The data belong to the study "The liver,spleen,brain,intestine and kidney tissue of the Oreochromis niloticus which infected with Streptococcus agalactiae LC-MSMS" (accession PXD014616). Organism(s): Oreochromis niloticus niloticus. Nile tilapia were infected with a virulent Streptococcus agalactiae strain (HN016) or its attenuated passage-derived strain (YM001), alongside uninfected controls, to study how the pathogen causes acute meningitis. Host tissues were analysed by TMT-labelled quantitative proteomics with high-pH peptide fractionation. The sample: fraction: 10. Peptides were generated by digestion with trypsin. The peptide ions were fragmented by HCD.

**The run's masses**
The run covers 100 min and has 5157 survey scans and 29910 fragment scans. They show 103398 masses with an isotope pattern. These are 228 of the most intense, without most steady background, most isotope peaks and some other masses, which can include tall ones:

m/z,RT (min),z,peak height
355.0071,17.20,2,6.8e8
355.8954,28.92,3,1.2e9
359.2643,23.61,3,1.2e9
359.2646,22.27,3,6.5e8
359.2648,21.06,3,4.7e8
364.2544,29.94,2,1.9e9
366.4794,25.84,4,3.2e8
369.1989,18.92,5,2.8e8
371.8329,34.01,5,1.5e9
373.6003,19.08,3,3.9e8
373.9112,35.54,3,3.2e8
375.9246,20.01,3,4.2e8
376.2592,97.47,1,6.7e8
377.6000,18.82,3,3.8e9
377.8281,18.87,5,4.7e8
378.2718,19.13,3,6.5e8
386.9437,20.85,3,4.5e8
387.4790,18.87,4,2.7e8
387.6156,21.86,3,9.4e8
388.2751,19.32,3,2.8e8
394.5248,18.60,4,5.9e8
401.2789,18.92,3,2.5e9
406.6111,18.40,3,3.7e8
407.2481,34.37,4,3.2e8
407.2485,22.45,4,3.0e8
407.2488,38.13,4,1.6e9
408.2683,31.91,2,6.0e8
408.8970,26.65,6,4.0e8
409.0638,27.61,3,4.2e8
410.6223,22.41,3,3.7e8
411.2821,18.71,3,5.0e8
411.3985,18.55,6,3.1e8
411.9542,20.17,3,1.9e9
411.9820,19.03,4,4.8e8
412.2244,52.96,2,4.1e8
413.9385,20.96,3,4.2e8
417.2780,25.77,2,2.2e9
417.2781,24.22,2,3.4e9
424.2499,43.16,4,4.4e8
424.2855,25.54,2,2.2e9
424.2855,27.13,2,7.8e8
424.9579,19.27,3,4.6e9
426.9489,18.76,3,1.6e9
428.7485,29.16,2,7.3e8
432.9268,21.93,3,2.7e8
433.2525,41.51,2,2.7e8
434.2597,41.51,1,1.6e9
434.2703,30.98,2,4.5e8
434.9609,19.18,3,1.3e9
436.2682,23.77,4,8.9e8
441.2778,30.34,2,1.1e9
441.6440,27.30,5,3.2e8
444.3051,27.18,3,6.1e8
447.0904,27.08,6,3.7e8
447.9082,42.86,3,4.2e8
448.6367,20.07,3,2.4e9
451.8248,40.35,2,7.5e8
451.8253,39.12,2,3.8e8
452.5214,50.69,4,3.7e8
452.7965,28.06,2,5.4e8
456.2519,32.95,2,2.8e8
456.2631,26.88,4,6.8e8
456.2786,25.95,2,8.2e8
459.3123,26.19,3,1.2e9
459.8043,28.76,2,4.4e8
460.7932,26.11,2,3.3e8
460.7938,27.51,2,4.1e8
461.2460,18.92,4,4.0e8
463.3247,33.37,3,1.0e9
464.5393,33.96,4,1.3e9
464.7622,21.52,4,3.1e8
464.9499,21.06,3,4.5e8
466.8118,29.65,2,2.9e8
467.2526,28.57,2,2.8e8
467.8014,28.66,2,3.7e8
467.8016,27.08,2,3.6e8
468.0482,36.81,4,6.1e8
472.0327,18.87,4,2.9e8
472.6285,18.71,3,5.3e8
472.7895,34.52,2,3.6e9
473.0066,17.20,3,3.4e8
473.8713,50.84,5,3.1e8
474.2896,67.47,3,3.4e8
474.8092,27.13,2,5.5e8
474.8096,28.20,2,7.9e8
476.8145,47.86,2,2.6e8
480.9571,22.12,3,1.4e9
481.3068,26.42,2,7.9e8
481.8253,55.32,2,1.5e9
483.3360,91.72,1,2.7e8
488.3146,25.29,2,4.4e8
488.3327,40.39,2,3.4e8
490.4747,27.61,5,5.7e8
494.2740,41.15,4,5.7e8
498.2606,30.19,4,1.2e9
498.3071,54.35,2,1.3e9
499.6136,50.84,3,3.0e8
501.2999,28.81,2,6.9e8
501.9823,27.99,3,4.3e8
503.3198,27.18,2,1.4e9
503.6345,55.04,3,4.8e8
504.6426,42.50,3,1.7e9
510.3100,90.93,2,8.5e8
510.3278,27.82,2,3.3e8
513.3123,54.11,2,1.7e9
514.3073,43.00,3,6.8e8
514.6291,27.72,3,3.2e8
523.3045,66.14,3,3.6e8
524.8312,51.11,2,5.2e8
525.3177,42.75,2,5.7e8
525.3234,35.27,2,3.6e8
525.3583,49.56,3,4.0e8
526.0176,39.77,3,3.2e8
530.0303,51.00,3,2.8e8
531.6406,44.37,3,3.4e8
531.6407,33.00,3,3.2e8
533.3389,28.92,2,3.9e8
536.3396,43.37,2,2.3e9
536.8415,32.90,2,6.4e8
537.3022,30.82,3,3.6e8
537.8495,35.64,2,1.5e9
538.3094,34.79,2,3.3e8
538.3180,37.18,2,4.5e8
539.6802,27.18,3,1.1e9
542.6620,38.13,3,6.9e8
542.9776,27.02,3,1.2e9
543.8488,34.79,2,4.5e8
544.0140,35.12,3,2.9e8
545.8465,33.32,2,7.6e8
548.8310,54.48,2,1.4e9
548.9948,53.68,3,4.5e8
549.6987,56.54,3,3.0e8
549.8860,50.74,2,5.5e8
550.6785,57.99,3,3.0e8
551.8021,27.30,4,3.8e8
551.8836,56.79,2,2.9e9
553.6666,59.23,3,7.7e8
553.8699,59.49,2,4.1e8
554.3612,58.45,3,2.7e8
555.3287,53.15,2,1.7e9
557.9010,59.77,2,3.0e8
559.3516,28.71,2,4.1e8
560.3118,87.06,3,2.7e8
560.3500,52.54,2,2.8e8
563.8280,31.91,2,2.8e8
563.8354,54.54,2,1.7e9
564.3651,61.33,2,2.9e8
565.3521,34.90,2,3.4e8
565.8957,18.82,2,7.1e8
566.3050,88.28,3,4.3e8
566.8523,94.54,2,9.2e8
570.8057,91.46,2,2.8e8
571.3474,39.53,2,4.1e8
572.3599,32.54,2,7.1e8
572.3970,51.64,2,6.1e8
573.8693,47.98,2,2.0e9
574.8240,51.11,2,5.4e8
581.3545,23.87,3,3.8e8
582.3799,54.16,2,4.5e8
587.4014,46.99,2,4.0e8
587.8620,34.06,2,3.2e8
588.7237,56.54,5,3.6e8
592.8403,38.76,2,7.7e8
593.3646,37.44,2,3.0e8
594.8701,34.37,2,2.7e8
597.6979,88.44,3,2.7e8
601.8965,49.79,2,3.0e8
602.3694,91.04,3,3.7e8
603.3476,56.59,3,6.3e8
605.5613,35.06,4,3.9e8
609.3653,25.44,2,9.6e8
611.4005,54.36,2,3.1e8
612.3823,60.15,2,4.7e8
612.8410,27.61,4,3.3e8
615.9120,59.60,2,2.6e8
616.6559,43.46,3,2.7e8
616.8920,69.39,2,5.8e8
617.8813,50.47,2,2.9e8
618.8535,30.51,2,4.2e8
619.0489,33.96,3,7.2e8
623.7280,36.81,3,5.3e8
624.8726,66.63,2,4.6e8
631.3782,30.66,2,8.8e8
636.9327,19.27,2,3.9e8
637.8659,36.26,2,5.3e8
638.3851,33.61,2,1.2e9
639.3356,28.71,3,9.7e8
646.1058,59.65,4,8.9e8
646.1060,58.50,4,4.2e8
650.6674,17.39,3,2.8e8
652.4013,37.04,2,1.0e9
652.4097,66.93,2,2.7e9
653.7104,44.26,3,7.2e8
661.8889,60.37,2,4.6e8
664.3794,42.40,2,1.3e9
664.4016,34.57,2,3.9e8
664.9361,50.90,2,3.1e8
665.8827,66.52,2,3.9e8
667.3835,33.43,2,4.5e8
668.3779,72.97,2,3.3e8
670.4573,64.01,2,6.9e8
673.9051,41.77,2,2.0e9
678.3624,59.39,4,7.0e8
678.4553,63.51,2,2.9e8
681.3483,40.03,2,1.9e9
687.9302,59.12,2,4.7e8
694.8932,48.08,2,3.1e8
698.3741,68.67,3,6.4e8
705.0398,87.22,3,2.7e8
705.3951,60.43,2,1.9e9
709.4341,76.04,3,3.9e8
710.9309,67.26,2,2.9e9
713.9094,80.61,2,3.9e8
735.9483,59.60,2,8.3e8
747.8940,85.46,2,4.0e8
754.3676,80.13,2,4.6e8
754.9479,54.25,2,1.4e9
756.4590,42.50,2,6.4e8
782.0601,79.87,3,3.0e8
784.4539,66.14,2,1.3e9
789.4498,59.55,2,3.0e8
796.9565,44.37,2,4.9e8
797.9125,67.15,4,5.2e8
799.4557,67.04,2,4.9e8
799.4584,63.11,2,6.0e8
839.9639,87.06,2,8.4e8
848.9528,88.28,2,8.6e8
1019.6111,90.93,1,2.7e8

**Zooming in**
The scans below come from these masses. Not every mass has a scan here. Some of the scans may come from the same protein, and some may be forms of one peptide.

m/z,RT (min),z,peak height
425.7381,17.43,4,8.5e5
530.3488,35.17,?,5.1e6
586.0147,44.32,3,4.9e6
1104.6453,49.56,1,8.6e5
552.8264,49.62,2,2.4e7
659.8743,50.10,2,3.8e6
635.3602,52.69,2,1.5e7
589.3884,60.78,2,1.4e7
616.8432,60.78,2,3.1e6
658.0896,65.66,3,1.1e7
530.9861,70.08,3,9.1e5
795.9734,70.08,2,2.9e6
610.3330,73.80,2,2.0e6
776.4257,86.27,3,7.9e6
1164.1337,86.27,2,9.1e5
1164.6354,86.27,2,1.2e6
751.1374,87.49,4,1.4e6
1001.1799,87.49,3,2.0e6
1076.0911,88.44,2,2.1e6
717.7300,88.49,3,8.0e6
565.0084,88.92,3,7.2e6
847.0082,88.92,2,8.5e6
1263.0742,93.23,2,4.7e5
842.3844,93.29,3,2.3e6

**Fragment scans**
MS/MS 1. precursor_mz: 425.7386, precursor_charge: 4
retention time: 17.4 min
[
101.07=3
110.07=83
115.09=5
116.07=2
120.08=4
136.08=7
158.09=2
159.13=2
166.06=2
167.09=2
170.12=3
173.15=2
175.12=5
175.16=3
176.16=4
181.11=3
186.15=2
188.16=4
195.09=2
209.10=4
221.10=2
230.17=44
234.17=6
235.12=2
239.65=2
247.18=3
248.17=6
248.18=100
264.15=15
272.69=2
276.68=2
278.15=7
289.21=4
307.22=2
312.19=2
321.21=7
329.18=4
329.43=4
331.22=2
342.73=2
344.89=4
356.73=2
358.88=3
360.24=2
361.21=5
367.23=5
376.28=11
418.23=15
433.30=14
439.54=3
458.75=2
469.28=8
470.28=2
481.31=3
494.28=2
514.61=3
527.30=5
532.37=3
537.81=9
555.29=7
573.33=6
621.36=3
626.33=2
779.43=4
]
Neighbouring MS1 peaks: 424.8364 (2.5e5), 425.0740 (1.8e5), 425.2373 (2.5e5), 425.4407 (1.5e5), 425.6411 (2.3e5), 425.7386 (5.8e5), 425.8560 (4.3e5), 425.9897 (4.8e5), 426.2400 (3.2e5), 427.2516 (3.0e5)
Proposed peptide: no reliable match

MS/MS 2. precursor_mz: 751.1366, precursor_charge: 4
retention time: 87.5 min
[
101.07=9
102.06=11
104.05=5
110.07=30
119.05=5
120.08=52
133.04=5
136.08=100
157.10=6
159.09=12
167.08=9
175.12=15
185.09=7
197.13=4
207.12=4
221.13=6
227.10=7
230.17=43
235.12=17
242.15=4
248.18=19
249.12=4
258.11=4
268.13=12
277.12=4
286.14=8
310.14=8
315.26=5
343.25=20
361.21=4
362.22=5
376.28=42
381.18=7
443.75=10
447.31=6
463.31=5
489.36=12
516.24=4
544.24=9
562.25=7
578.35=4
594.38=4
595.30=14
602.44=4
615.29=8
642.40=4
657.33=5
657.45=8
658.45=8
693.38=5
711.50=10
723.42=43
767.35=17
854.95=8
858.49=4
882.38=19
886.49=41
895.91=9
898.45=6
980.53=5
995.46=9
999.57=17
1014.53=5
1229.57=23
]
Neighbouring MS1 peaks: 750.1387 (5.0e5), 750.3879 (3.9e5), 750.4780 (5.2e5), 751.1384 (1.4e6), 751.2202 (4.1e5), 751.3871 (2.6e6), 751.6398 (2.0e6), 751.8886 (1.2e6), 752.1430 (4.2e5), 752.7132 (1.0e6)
Proposed peptide: (+229.16)-LPPGEYLIVPSTFEPHLN(+0.98)GDFC(+57.02)IR, probability 0.99
From: calpain-2 (CAPN11, I3JJX0)
Labelled peaks: 102.06 [E immonium]; 110.07 [H immonium]; 120.08 [F immonium]; 133.04 [C(cam) immonium]; 136.08 [Y immonium]; 157.10 [PS-28 internal]; 167.08 [PS-18 internal]; 175.12 [y1]; 185.09 [PS internal]; 197.13 [VP internal]; 207.12 [PH-28 internal]; 221.13 [TF-28 internal]; 227.10 [EP internal]; 230.17 [whole tag]; 235.12 [PH internal]; 249.12 [TF internal]; 268.13 [PST-18 internal]; 277.12 [FE internal]; 286.14 [PST internal]; 315.26 [a1]; 343.25 [b1]; 381.18 [PPGE internal]; 544.24 [PPGEY internal]; 562.25 [PSTFE internal]; 594.38 [b4]; 595.30 [y4]; 615.29 [y10(2+)]; 657.33 [PPGEYL internal]; 723.42 [b5]; 767.35 [y6]; 858.49 [a6]; 882.38 [y7]; 886.49 [b6]; 895.91 [y15(2+)]; 995.46 [y8]; 999.57 [b7]; 1229.57 [y10]

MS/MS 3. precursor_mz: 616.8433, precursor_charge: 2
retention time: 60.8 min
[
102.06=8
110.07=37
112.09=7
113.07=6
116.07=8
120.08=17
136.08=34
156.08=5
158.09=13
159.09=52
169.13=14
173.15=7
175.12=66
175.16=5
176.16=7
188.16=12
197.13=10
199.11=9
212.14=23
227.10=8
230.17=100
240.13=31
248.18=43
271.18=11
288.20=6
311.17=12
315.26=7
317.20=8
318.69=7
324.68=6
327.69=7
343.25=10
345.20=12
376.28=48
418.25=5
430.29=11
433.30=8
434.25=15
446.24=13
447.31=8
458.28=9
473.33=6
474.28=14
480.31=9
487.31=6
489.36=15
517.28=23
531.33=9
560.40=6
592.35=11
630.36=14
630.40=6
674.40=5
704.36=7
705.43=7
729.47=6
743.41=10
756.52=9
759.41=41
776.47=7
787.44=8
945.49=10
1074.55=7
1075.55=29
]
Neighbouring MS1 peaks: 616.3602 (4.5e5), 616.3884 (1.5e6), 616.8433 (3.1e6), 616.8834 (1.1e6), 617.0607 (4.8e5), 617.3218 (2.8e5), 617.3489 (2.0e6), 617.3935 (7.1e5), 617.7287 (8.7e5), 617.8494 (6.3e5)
Proposed peptide: (+229.16)-SEAIEWLR, probability 0.99
From: Asparagine--tRNA ligase, cytoplasmic (NARS1, A0A669D8Y3)
Labelled peaks: 102.06 [E immonium]; 112.09 [R-17 immonium]; 158.09 [y1-17]; 159.09 [W immonium]; 175.12 [y1]; 230.17 [whole tag]; 271.18 [y2-17]; 288.20 [y2]; 317.20 [b1]; 418.25 [a2]; 446.24 [b2]; 474.28 [y3]; 517.28 [b3]; 630.36 [b4]; 759.41 [b5]; 787.44 [y6]; 945.49 [b6]

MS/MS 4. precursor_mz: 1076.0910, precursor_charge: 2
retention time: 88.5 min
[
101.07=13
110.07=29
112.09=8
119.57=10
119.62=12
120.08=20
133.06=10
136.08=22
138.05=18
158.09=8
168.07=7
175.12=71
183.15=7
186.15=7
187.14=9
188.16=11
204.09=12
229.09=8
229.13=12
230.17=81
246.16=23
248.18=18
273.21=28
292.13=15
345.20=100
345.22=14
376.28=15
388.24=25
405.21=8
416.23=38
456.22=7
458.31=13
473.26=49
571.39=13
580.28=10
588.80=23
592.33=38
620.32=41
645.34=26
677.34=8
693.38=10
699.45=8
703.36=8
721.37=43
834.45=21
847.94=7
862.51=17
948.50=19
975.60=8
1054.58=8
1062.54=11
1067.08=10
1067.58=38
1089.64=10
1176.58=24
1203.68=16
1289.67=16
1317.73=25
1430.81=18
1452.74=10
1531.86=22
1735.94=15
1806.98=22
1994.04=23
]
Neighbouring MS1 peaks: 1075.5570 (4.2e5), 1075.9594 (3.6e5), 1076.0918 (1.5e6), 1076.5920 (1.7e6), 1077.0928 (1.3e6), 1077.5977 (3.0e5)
Proposed peptide: (+229.16)-DAGFTLNNNIYQLLVAR, probability 0.99
From: calpain-2 (CAPN11, I3JJX0)
Labelled peaks: 101.07 [Q immonium]; 112.09 [R-17 immonium]; 120.08 [F immonium]; 136.08 [Y immonium]; 158.09 [y1-17]; 175.12 [y1]; 229.09 [NN internal]; 229.13 [y2-17]; 230.17 [whole tag]; 246.16 [y2]; 292.13 [YQ internal]; 345.20 [b1]; 345.22 [y3]; 388.24 [a2]; 405.21 [IYQ internal]; 416.23 [b2]; 456.22 [LNNN internal]; 458.31 [y4]; 473.26 [b3]; 571.39 [y5]; 592.33 [a4]; 620.32 [b4]; 693.38 [a5]; 699.45 [y6]; 703.36 [b5-18]; 721.37 [b5]; 834.45 [b6]; 862.51 [y7]; 948.50 [b7]; 975.60 [y8]; 1062.54 [b8]; 1067.08 [precursor-18(2+)]; 1067.58 [precursor-17(2+)]; 1089.64 [y9]; 1176.58 [b9]; 1203.68 [y10]; 1289.67 [b10]; 1317.73 [y11]; 1430.81 [y12]; 1452.74 [b11]; 1531.86 [y13]; 1735.94 [y15]

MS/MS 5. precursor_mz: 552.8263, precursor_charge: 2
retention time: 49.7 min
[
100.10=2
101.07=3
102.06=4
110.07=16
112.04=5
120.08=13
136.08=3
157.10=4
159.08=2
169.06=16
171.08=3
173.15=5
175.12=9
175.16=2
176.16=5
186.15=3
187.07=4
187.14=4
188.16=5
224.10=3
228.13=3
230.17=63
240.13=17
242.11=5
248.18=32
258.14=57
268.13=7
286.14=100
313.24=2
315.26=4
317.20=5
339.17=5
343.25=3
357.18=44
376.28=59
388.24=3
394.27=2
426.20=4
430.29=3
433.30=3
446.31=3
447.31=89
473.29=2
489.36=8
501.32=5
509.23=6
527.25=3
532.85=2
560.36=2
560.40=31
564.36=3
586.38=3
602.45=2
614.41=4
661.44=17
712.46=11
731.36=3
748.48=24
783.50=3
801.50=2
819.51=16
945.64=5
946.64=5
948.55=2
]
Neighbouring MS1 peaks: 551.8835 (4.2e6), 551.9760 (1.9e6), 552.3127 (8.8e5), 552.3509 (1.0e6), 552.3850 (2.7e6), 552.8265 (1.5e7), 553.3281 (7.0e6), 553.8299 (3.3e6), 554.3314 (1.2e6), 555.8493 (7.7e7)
Proposed peptide: (+42.01)-SGVASTLAK(+229.16), probability 0.99
From: calpain-2 (CAPN11, I3JJX0)
Labelled peaks: 102.06 [a1]; 157.10 [GV internal]; 159.08 [a2]; 169.06 [b2-18]; 187.07 [b2]; 228.13 [GVA internal]; 230.17 [whole tag]; 258.14 [a3]; 268.13 [b3-18]; 286.14 [b3]; 339.17 [b4-18]; 357.18 [b4]; 376.28 [y1]; 426.20 [b5-18]; 430.29 [y2-17]; 447.31 [y2]; 527.25 [b6-18]; 560.40 [y3]; 661.44 [y4]; 748.48 [y5]; 801.50 [y6-18]; 819.51 [y6]

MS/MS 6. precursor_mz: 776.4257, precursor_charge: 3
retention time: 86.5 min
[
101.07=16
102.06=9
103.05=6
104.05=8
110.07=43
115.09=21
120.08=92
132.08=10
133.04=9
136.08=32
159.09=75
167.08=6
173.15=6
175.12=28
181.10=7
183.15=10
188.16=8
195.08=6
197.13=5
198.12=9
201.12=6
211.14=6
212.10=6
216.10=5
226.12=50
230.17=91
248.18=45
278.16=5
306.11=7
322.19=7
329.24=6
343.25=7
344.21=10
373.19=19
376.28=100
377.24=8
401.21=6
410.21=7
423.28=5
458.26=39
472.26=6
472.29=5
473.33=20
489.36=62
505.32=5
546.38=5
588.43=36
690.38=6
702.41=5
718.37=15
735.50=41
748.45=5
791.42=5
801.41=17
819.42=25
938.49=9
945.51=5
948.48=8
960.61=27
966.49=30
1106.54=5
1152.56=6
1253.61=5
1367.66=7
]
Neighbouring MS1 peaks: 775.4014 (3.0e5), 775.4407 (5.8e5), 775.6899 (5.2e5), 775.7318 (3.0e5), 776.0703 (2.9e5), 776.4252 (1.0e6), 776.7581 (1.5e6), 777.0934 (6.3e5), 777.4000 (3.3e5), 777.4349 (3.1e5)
Proposed peptide: (+229.16)-NNPYTFWTNPQFVIK(+229.16), probability 0.99
From: calpain-2 (CAPN11, I3JJX0)
Labelled peaks: 101.07 [Q immonium]; 120.08 [F immonium]; 136.08 [Y immonium]; 159.09 [W immonium]; 198.12 [PQ-28 internal]; 212.10 [NP internal]; 216.10 [TN internal]; 226.12 [PQ internal]; 230.17 [whole tag]; 344.21 [b1]; 373.19 [PQF internal]; 376.28 [y1]; 458.26 [b2]; 472.26 [PQFV internal]; 472.29 [y6-17(2+)]; 489.36 [y2]; 588.43 [y3]; 690.38 [a4]; 718.37 [b4]; 735.50 [y4]; 791.42 [a5]; 801.41 [b5-18]; 819.42 [b5]; 938.49 [a6]; 948.48 [b6-18]; 960.61 [y6]; 966.49 [b6]; 1152.56 [b7]; 1253.61 [b8]; 1367.66 [b9]

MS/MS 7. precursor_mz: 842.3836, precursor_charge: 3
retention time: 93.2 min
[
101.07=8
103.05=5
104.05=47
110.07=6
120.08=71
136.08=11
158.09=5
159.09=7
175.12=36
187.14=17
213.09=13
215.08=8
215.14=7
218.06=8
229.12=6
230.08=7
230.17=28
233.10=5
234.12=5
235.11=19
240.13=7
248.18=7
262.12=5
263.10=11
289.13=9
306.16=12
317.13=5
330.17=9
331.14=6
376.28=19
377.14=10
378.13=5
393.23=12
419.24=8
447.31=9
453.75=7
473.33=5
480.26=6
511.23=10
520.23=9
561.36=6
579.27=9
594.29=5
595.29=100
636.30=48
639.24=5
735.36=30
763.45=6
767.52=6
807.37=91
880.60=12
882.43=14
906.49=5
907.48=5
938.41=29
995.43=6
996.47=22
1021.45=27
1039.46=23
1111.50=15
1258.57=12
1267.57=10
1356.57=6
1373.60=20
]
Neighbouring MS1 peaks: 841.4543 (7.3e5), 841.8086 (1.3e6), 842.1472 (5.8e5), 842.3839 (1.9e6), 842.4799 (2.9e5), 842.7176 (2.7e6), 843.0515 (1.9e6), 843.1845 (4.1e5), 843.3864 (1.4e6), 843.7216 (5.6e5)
Proposed peptide: (+229.16)-YSDPDMTIDFDNFVGC(+57.02)LMR, probability 0.99
From: calpain-2 (CAPN11, I3JJX0)
Labelled peaks: 104.05 [M immonium]; 120.08 [F immonium]; 136.08 [Y immonium]; 158.09 [y1-17]; 175.12 [y1]; 187.14 [TI-28 internal]; 213.09 [DP internal]; 215.08 [MT-18 internal]; 215.14 [TI internal]; 218.06 [GC(+57.02) internal]; 229.12 [ID internal]; 230.08 [DN internal]; 230.17 [whole tag]; 233.10 [MT internal]; 234.12 [NF-28 internal]; 235.11 [DF-28 internal]; 262.12 [NF internal]; 263.10 [DF internal]; 289.13 [y2-17]; 306.16 [y2]; 317.13 [VGC(+57.02) internal]; 330.17 [TID internal]; 331.14 [GC(+57.02)L internal]; 377.14 [FDN internal]; 378.13 [DFD internal]; 393.23 [b1]; 419.24 [y3]; 480.26 [b2]; 579.27 [y4]; 595.29 [b3]; 636.30 [y5]; 735.36 [y6]; 807.37 [b5]; 882.43 [y7]; 938.41 [b6]; 996.47 [y8]; 1021.45 [b7-18]; 1039.46 [b7]; 1111.50 [y9]; 1258.57 [y10]; 1267.57 [b9]; 1356.57 [y11-17]; 1373.60 [y11]

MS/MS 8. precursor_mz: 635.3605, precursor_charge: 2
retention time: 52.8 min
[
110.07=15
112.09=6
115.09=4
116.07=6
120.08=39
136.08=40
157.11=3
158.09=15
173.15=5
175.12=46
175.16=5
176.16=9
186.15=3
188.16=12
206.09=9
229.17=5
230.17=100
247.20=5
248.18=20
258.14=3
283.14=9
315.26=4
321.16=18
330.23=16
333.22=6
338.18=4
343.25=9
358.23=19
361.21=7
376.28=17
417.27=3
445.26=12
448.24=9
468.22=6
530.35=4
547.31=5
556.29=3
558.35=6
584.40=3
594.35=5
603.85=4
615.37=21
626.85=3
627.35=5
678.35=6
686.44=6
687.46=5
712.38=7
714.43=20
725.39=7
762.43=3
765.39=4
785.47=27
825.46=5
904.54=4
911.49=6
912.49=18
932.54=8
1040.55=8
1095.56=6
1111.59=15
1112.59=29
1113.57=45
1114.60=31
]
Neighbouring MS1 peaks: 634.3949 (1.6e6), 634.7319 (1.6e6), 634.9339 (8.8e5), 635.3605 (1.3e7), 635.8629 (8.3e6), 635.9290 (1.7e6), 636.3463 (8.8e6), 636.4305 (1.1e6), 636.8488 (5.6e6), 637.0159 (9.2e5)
Proposed peptide: (+229.16)-QSLGVAFYR, probability 0.99
From: RAB7a, member RAS oncogene family (RAB7A, I3KWY1)
Labelled peaks: 112.09 [R-17 immonium]; 120.08 [F immonium]; 136.08 [Y immonium]; 157.11 [y1-18]; 158.09 [y1-17]; 175.12 [y1]; 230.17 [whole tag]; 258.14 [SLG internal]; 321.16 [y2-17]; 330.23 [a1]; 338.18 [y2]; 358.23 [b1]; 417.27 [a2]; 445.26 [b2]; 468.22 [y3-17]; 530.35 [a3]; 556.29 [y4]; 558.35 [b3]; 615.37 [b4]; 626.85 [precursor-17(2+)]; 686.44 [a5]; 712.38 [y6]; 714.43 [b5]; 785.47 [b6]; 825.46 [y7]; 904.54 [a7]; 912.49 [y8]; 932.54 [b7]

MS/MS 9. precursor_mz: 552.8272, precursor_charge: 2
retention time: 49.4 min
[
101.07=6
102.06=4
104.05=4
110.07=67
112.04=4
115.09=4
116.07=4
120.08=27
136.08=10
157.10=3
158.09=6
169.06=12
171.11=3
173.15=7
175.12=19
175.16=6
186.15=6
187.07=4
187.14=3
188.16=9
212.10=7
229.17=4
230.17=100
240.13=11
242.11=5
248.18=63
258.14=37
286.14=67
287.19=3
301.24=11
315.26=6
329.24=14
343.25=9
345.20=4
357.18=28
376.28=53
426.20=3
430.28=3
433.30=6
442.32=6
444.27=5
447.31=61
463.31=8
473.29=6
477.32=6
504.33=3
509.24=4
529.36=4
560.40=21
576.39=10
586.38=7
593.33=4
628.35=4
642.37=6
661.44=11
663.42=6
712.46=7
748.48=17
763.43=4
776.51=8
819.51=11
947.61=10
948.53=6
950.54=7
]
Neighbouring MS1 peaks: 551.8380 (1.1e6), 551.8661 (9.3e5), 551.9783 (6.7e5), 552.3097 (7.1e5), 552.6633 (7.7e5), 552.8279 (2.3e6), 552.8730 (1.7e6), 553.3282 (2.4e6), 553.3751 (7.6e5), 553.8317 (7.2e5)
Same precursor as scan 5 and at about the same time. Shared peaks include scan 5's b3, b4, y1, y2, y3, y4, y5 and y6.
Proposed peptide: (+42.01)-SGVASTLAK(+229.16), probability 0.99
From: calpain-2 (CAPN11, I3JJX0)
Labelled peaks: 102.06 [a1]; 169.06 [b2-18]; 187.07 [b2]; 230.17 [whole tag]; 258.14 [a3]; 286.14 [b3]; 357.18 [b4]; 376.28 [y1]; 426.20 [b5-18]; 430.28 [y2-17]; 447.31 [y2]; 560.40 [y3]; 661.44 [y4]; 748.48 [y5]; 819.51 [y6]

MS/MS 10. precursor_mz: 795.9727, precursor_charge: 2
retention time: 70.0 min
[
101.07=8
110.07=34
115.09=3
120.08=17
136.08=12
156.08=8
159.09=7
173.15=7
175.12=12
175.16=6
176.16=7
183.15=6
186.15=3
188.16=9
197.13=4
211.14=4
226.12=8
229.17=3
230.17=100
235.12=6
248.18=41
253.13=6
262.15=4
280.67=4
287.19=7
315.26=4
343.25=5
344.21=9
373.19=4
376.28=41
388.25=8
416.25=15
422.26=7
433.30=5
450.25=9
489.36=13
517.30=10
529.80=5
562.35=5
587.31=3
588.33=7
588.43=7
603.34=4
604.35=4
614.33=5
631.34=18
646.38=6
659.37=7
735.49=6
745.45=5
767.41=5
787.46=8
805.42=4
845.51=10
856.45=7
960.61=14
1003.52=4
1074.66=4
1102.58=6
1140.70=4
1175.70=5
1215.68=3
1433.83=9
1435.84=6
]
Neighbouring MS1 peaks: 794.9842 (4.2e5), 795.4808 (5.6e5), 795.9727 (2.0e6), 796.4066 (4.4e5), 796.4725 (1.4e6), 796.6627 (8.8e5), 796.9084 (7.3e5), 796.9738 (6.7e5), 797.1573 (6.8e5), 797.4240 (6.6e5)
Against scan 6, the neutral mass is about 736.32 Da lighter. The peaks in common include scan 6's y1, y2, y3, y4 and y6. Shifted by that mass: scan 6's b7 to 416.25 (b1 here), b8 to 517.30 (b2 here), b9 to 631.34 (b3 here).
Proposed peptide: (+229.16)-WTNPQFVIK(+229.16), probability 0.99
From: calpain-2 (CAPN11, I3JJX0)
Labelled peaks: 101.07 [Q immonium]; 120.08 [F immonium]; 159.09 [W immonium]; 230.17 [whole tag]; 373.19 [PQF internal]; 376.28 [y1]; 388.25 [a1]; 416.25 [b1]; 489.36 [y2]; 517.30 [b2]; 588.43 [y3]; 603.34 [a3]; 631.34 [b3]; 735.49 [y4]; 787.46 [precursor-17(2+)]; 856.45 [b5]; 960.61 [y6]; 1003.52 [b6]; 1074.66 [y7]; 1102.58 [b7]; 1175.70 [y8]; 1215.68 [b8]

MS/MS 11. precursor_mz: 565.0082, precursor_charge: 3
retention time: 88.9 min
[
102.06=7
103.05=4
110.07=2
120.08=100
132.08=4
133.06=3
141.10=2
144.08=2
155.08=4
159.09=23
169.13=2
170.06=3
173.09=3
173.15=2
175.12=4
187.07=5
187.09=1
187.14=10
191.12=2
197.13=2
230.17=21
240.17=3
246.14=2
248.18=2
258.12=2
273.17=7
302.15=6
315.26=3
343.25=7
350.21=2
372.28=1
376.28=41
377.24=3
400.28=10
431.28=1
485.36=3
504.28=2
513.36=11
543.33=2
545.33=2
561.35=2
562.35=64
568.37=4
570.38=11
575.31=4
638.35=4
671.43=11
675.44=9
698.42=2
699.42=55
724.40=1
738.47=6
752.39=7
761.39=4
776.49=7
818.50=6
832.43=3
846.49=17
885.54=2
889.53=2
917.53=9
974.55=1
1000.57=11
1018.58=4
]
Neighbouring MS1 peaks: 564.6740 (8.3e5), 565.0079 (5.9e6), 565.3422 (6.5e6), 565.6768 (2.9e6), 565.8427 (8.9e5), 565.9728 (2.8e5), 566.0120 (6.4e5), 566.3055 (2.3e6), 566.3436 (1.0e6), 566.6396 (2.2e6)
Proposed peptide: (+229.16)-LGLGEFATLWK(+229.16), probability 0.99
From: calpain-2 (CAPN11, I3JJX0)
Labelled peaks: 102.06 [E immonium]; 120.08 [F immonium]; 155.08 [AT-18 internal]; 159.09 [W immonium]; 173.09 [AT internal]; 187.07 [GE internal]; 230.17 [whole tag]; 273.17 [y2-17(2+)]; 315.26 [a1]; 343.25 [b1]; 372.28 [a2]; 376.28 [y1]; 400.28 [b2]; 485.36 [a3]; 513.36 [b3]; 545.33 [y2-17]; 562.35 [y2]; 570.38 [b4]; 671.43 [a5]; 675.44 [y3]; 699.42 [b5]; 776.49 [y4]; 818.50 [a6]; 846.49 [b6]; 889.53 [a7]; 917.53 [b7]; 1000.57 [b8-18]; 1018.58 [b8]

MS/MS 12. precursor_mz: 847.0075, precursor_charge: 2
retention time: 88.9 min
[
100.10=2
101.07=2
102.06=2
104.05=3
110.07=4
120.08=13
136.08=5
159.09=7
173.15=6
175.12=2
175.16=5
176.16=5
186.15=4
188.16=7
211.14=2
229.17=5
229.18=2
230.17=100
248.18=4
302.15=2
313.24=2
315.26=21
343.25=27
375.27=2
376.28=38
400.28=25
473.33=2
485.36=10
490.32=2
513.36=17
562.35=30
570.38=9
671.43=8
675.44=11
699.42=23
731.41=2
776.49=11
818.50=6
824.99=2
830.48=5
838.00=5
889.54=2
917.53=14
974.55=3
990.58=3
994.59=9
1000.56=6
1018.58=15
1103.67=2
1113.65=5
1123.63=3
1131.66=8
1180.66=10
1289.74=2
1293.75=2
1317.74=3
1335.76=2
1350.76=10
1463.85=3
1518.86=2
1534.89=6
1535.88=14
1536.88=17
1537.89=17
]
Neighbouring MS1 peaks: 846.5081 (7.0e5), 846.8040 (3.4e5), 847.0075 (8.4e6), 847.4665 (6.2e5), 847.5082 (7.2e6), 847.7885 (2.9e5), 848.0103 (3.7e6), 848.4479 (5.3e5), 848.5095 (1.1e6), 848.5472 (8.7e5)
The same neutral mass as scan 11, in a different charge state and at about the same time. Recurring here: that scan's b4, b5, b7, b8, y1, y2, y3 and y4.
Proposed peptide: (+229.16)-LGLGEFATLWK(+229.16), probability 0.99
From: calpain-2 (CAPN11, I3JJX0)
Labelled peaks: 102.06 [E immonium]; 120.08 [F immonium]; 159.09 [W immonium]; 230.17 [whole tag]; 315.26 [a1]; 343.25 [b1]; 376.28 [y1]; 400.28 [b2]; 485.36 [a3]; 513.36 [b3]; 562.35 [y2]; 570.38 [b4]; 671.43 [a5]; 675.44 [y3]; 699.42 [b5]; 776.49 [y4]; 838.00 [precursor-18(2+)]; 889.54 [a7]; 917.53 [b7]; 990.58 [a8]; 994.59 [y6]; 1000.56 [b8-18]; 1018.58 [b8]; 1103.67 [a9]; 1113.65 [b9-18]; 1123.63 [y7]; 1131.66 [b9]; 1180.66 [y8]; 1289.74 [a10]; 1293.75 [y9]; 1317.74 [b10]; 1350.76 [y10]

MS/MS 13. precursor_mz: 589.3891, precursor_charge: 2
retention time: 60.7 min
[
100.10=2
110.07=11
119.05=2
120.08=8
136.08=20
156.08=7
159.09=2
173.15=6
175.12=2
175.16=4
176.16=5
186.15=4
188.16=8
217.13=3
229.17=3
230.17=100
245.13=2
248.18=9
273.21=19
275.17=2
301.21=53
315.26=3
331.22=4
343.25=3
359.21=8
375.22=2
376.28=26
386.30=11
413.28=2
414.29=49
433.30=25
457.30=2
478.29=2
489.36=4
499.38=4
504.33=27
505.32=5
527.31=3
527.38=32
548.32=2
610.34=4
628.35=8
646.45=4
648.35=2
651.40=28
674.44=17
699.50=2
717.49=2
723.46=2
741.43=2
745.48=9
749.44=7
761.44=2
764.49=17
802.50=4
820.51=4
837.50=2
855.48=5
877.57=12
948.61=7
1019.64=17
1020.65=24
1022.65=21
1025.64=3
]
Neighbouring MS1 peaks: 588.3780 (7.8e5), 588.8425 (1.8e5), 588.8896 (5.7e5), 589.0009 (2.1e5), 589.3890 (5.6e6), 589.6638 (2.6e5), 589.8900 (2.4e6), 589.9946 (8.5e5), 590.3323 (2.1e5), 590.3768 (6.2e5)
Proposed peptide: (+229.16)-ALLFAGK(+229.16), probability 0.99
From: Asparagine--tRNA ligase, cytoplasmic (NARS1, A0A669D8Y3)
Labelled peaks: 120.08 [F immonium]; 230.17 [whole tag]; 273.21 [a1]; 301.21 [b1]; 376.28 [y1]; 386.30 [a2]; 414.29 [b2]; 433.30 [y2]; 499.38 [a3]; 504.33 [y3]; 527.38 [b3]; 646.45 [a4]; 651.40 [y4]; 674.44 [b4]; 717.49 [a5]; 745.48 [b5]; 764.49 [y5]; 802.50 [b6]; 877.57 [y6]

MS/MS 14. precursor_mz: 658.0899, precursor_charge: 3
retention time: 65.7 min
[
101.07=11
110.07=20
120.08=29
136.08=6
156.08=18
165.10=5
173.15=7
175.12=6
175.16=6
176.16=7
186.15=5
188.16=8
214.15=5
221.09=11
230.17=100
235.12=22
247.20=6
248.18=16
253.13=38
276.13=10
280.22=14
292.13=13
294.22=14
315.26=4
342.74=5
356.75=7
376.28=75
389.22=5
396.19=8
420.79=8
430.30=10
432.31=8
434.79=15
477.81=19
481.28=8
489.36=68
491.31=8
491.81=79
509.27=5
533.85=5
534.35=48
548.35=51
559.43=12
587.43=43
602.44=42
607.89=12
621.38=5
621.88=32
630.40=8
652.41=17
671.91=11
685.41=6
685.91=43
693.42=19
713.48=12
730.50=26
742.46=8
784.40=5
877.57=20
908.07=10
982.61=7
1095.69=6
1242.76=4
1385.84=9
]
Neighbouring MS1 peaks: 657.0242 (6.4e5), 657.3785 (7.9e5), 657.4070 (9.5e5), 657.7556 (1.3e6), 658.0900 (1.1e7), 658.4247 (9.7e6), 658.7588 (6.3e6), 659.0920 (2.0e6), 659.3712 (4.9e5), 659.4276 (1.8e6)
Proposed peptide: (+229.16)-K(+229.16)PPSNLFQIIK(+229.16), probability 0.99
From: calpain-2 (CAPN11, I3JJX0)
Labelled peaks: 101.07 [Q immonium]; 120.08 [F immonium]; 230.17 [whole tag]; 276.13 [FQ internal]; 294.22 [b1(2+)]; 342.74 [b2(2+)]; 376.28 [y1]; 389.22 [LFQ internal]; 396.19 [PPSN internal]; 434.79 [b4(2+)]; 489.36 [y2]; 491.81 [b5(2+)]; 509.27 [PPSNL internal]; 548.35 [b6(2+)]; 559.43 [a1]; 587.43 [b1]; 602.44 [y3]; 621.88 [b7(2+)]; 652.41 [precursor-17(3+)]; 685.91 [b8(2+)]; 693.42 [y10(2+)]; 713.48 [y4-17]; 730.50 [y4]; 742.46 [b9(2+)]; 877.57 [y5]; 982.61 [b5]; 1095.69 [b6]; 1242.76 [b7]; 1385.84 [y10]

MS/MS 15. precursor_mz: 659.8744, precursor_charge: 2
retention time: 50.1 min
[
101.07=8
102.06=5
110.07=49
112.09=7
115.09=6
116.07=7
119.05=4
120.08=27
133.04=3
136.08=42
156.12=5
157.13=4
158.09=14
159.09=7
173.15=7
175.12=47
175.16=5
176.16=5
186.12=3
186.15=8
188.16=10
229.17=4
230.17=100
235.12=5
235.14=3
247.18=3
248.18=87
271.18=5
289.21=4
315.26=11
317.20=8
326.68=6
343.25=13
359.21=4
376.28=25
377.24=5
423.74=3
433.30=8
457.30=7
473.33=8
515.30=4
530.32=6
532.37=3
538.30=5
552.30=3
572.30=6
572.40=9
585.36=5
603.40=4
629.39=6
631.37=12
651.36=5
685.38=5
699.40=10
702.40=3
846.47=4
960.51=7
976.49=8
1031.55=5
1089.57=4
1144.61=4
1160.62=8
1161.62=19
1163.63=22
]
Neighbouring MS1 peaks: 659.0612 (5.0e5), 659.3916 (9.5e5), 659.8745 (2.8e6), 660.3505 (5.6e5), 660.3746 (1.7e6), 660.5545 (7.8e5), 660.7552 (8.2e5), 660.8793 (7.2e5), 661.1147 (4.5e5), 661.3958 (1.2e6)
Proposed peptide: (+229.16)-LNQNFNALR, probability 0.99
From: calpain-2 (CAPN11, I3JJX0)
Labelled peaks: 101.07 [Q immonium]; 112.09 [R-17 immonium]; 120.08 [F immonium]; 158.09 [y1-17]; 175.12 [y1]; 230.17 [whole tag]; 271.18 [y2-17]; 315.26 [a1]; 343.25 [b1]; 457.30 [b2]; 585.36 [b3]; 651.36 [precursor-17(2+)]; 699.40 [b4]; 846.47 [b5]; 960.51 [b6]; 976.49 [y8]; 1031.55 [b7]

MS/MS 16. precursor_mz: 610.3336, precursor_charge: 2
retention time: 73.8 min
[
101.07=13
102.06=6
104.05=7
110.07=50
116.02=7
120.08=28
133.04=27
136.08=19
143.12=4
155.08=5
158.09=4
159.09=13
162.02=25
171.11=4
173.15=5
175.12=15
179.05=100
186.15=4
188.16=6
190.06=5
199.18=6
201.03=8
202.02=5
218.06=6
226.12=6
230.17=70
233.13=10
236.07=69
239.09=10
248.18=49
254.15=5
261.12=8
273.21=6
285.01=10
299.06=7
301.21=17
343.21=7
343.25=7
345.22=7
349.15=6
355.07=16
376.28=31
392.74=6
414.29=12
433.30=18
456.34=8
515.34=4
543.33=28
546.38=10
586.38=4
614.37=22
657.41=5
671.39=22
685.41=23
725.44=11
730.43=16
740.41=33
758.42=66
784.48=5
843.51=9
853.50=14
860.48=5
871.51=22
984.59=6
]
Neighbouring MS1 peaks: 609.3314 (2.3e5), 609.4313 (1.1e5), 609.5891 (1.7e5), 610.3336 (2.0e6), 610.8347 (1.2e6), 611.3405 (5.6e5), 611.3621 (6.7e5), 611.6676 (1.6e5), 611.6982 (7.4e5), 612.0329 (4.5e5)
Proposed peptide: (+229.16)-ALEAGSLLGC(+57.02), probability 0.99
From: calpain-2 (CAPN11, I3JJX0)
Labelled peaks: 102.06 [E immonium]; 133.04 [C(cam) immonium]; 143.12 [LG-28 internal]; 171.11 [LG internal]; 179.05 [y1]; 218.06 [y2-18]; 230.17 [whole tag]; 236.07 [y2]; 273.21 [a1]; 301.21 [b1]; 349.15 [y3]; 414.29 [b2]; 515.34 [a3]; 543.33 [b3]; 586.38 [a4]; 614.37 [b4]; 671.39 [b5]; 730.43 [a6]; 740.41 [b6-18]; 758.42 [b6]; 843.51 [a7]; 853.50 [b7-18]; 871.51 [b7]; 984.59 [b8]

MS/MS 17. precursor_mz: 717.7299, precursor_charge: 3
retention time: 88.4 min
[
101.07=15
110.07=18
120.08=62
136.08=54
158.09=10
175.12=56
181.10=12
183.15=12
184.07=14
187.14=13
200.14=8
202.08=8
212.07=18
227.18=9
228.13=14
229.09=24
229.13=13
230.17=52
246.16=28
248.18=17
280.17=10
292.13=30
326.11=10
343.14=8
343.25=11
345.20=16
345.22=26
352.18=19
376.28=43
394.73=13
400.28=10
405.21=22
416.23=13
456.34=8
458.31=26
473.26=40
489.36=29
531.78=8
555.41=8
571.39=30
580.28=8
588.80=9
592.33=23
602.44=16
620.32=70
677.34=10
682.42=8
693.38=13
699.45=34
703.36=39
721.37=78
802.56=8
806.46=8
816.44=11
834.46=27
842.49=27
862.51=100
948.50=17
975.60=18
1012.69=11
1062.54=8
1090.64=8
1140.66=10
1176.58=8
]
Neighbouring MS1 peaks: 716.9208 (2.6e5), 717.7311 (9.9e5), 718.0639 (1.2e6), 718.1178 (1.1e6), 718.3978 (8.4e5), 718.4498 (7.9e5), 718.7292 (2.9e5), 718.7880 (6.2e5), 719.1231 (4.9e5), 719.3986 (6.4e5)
The same neutral mass as scan 4, at another charge and at about the same time. The peaks in common include scan 4's y1, y2, y3, y4, y5, y6, y7 and y8.
Proposed peptide: (+229.16)-DAGFTLNNNIYQLLVAR, probability 0.99
From: calpain-2 (CAPN11, I3JJX0)
Labelled peaks: 101.07 [Q immonium]; 120.08 [F immonium]; 136.08 [Y immonium]; 158.09 [y1-17]; 175.12 [y1]; 200.14 [LN-28 internal]; 227.18 [LL internal]; 228.13 [LN internal]; 229.09 [NN internal]; 229.13 [y2-17]; 230.17 [whole tag]; 246.16 [y2]; 292.13 [YQ internal]; 343.14 [NNN internal]; 345.20 [b1]; 345.22 [y3]; 405.21 [IYQ internal]; 416.23 [b2]; 458.31 [y4]; 473.26 [b3]; 571.39 [y5]; 592.33 [a4]; 620.32 [b4]; 682.42 [y6-17]; 693.38 [a5]; 699.45 [y6]; 703.36 [b5-18]; 721.37 [b5]; 806.46 [a6]; 816.44 [b6-18]; 834.46 [b6]; 862.51 [y7]; 948.50 [b7]; 975.60 [y8]; 1062.54 [b8]; 1176.58 [b9]

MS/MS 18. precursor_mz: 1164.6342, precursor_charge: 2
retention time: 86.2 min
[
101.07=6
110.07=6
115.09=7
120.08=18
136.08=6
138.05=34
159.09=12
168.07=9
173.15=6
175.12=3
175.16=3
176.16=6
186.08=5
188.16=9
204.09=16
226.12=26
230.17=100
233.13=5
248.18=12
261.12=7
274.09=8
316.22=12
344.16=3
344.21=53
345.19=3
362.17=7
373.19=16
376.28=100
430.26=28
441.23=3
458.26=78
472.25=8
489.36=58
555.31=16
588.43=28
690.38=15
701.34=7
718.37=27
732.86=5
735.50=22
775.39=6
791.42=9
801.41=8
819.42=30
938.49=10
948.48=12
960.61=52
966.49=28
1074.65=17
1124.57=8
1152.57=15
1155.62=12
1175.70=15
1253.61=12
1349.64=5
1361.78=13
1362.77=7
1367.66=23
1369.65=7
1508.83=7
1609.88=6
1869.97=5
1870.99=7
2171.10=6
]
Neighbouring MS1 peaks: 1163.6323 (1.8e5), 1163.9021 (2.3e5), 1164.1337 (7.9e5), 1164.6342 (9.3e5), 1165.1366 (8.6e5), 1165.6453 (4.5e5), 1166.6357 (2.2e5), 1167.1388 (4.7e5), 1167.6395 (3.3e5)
Proposed peptide: (+229.16)-NNPYTFWTNPQFVIK(+229.16) with an M+1 precursor, probability 0.99
From: calpain-2 (CAPN11, I3JJX0)
Labelled peaks: 101.07 [Q immonium]; 120.08 [F immonium]; 136.08 [Y immonium]; 159.09 [W immonium]; 226.12 [PQ internal]; 230.17 [whole tag]; 233.13 [PY-28 internal]; 261.12 [PY internal]; 316.22 [a1]; 344.16 [PYT-18 internal]; 344.21 [b1]; 362.17 [PYT internal]; 373.19 [PQF internal]; 376.28 [y1]; 430.26 [a2]; 441.23 [b2-17]; 458.26 [b2]; 472.25 [PQFV internal]; 489.36 [y2]; 555.31 [b3]; 588.43 [y3]; 690.38 [a4]; 701.34 [b4-17]; 718.37 [b4]; 735.50 [y4]; 791.42 [a5]; 801.41 [b5-18]; 819.42 [b5]; 938.49 [a6]; 948.48 [b6-18]; 960.61 [y6]; 966.49 [b6]; 1074.65 [y7]; 1124.57 [a7]; 1152.57 [b7]; 1155.62 [precursor-17(2+)]; 1175.70 [y8]; 1253.61 [b8]; 1349.64 [b9-18]; 1361.78 [y9]; 1367.66 [b9]

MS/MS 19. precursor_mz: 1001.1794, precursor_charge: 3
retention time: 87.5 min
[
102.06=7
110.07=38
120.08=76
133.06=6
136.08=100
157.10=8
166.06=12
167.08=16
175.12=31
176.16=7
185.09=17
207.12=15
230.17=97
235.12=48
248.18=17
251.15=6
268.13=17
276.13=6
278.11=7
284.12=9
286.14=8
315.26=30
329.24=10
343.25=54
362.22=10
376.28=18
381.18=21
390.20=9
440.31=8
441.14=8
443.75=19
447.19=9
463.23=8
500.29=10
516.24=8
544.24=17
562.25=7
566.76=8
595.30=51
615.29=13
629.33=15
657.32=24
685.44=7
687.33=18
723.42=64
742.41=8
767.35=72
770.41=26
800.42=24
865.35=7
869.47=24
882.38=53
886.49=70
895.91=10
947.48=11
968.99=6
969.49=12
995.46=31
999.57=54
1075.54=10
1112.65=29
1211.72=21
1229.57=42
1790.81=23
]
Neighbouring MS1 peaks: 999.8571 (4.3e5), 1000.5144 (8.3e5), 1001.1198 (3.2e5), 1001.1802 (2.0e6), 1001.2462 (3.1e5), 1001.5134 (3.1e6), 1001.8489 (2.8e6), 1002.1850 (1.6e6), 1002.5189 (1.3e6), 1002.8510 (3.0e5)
The same neutral mass as scan 2, in a different charge state and at about the same time. Recurring here: scan 2's y1, y4, y6, y7, y8, y10, y10(2+) and y15(2+).
Proposed peptide: (+229.16)-LPPGEYLIVPSTFEPHLN(+0.98)GDFC(+57.02)IR, probability 0.99
From: calpain-2 (CAPN11, I3JJX0)
Labelled peaks: 102.06 [E immonium]; 110.07 [H immonium]; 120.08 [F immonium]; 136.08 [Y immonium]; 157.10 [PS-28 internal]; 167.08 [PS-18 internal]; 175.12 [y1]; 185.09 [PS internal]; 207.12 [PH-28 internal]; 230.17 [whole tag]; 235.12 [PH internal]; 251.15 [HL internal]; 268.13 [PST-18 internal]; 284.12 [PGE internal]; 286.14 [PST internal]; 315.26 [a1]; 343.25 [b1]; 381.18 [PPGE internal]; 440.31 [b2]; 447.19 [PGEY internal]; 463.23 [PHLN(+0.98) internal]; 544.24 [PPGEY internal]; 562.25 [PSTFE internal]; 566.76 [y9(2+)]; 595.30 [y4]; 615.29 [y10(2+)]; 657.32 [PPGEYL internal]; 723.42 [b5]; 767.35 [y6]; 865.35 [y7-17]; 882.38 [y7]; 886.49 [b6]; 895.91 [y15(2+)]; 995.46 [y8]; 999.57 [b7]; 1112.65 [b8]; 1211.72 [b9]; 1229.57 [y10]; 1790.81 [y15]

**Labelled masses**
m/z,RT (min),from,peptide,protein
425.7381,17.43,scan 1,not assigned,-
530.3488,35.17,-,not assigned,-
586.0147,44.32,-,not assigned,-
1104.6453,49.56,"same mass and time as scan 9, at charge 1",(+42.01)-SGVASTLAK(+229.16),CAPN11
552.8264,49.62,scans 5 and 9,(+42.01)-SGVASTLAK(+229.16),CAPN11
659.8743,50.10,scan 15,(+229.16)-LNQNFNALR,CAPN11
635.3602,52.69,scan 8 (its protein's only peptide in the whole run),(+229.16)-QSLGVAFYR,RAB7A (rests on one peptide)
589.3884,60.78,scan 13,(+229.16)-ALLFAGK(+229.16),NARS1
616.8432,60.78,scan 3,(+229.16)-SEAIEWLR,NARS1
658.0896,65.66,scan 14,(+229.16)-K(+229.16)PPSNLFQIIK(+229.16),CAPN11
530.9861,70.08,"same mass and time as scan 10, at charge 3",(+229.16)-WTNPQFVIK(+229.16),CAPN11
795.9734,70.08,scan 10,(+229.16)-WTNPQFVIK(+229.16),CAPN11
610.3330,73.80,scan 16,(+229.16)-ALEAGSLLGC(+57.02),CAPN11
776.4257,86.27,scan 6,(+229.16)-NNPYTFWTNPQFVIK(+229.16),CAPN11
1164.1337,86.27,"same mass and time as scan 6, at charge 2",(+229.16)-NNPYTFWTNPQFVIK(+229.16),CAPN11
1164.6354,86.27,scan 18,(+229.16)-NNPYTFWTNPQFVIK(+229.16) with an M+1 precursor,CAPN11
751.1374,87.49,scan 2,(+229.16)-LPPGEYLIVPSTFEPHLN(+0.98)GDFC(+57.02)IR,CAPN11
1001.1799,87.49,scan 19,(+229.16)-LPPGEYLIVPSTFEPHLN(+0.98)GDFC(+57.02)IR,CAPN11
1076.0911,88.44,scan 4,(+229.16)-DAGFTLNNNIYQLLVAR,CAPN11
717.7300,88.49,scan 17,(+229.16)-DAGFTLNNNIYQLLVAR,CAPN11
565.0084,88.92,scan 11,(+229.16)-LGLGEFATLWK(+229.16),CAPN11
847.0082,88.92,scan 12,(+229.16)-LGLGEFATLWK(+229.16),CAPN11
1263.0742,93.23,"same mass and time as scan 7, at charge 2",(+229.16)-YSDPDMTIDFDNFVGC(+57.02)LMR,CAPN11
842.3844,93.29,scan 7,(+229.16)-YSDPDMTIDFDNFVGC(+57.02)LMR,CAPN11

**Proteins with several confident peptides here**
- Scans 2, 4, 5, 6, 7, 9, 10, 11, 12, 14, 15, 16, 17, 18 and 19: 10 peptides of calpain-2 (CAPN11, I3JJX0). These scans cover residues 2-10, 28-36, 219-229, 231-240, 373-387, 474-497, 589-599 and 630-665 of its 697 residues.
- Scans 3 and 13: 2 peptides of Asparagine--tRNA ligase, cytoplasmic (NARS1, A0A669D8Y3). These scans cover residues 81-87 and 443-450 of its 597 residues.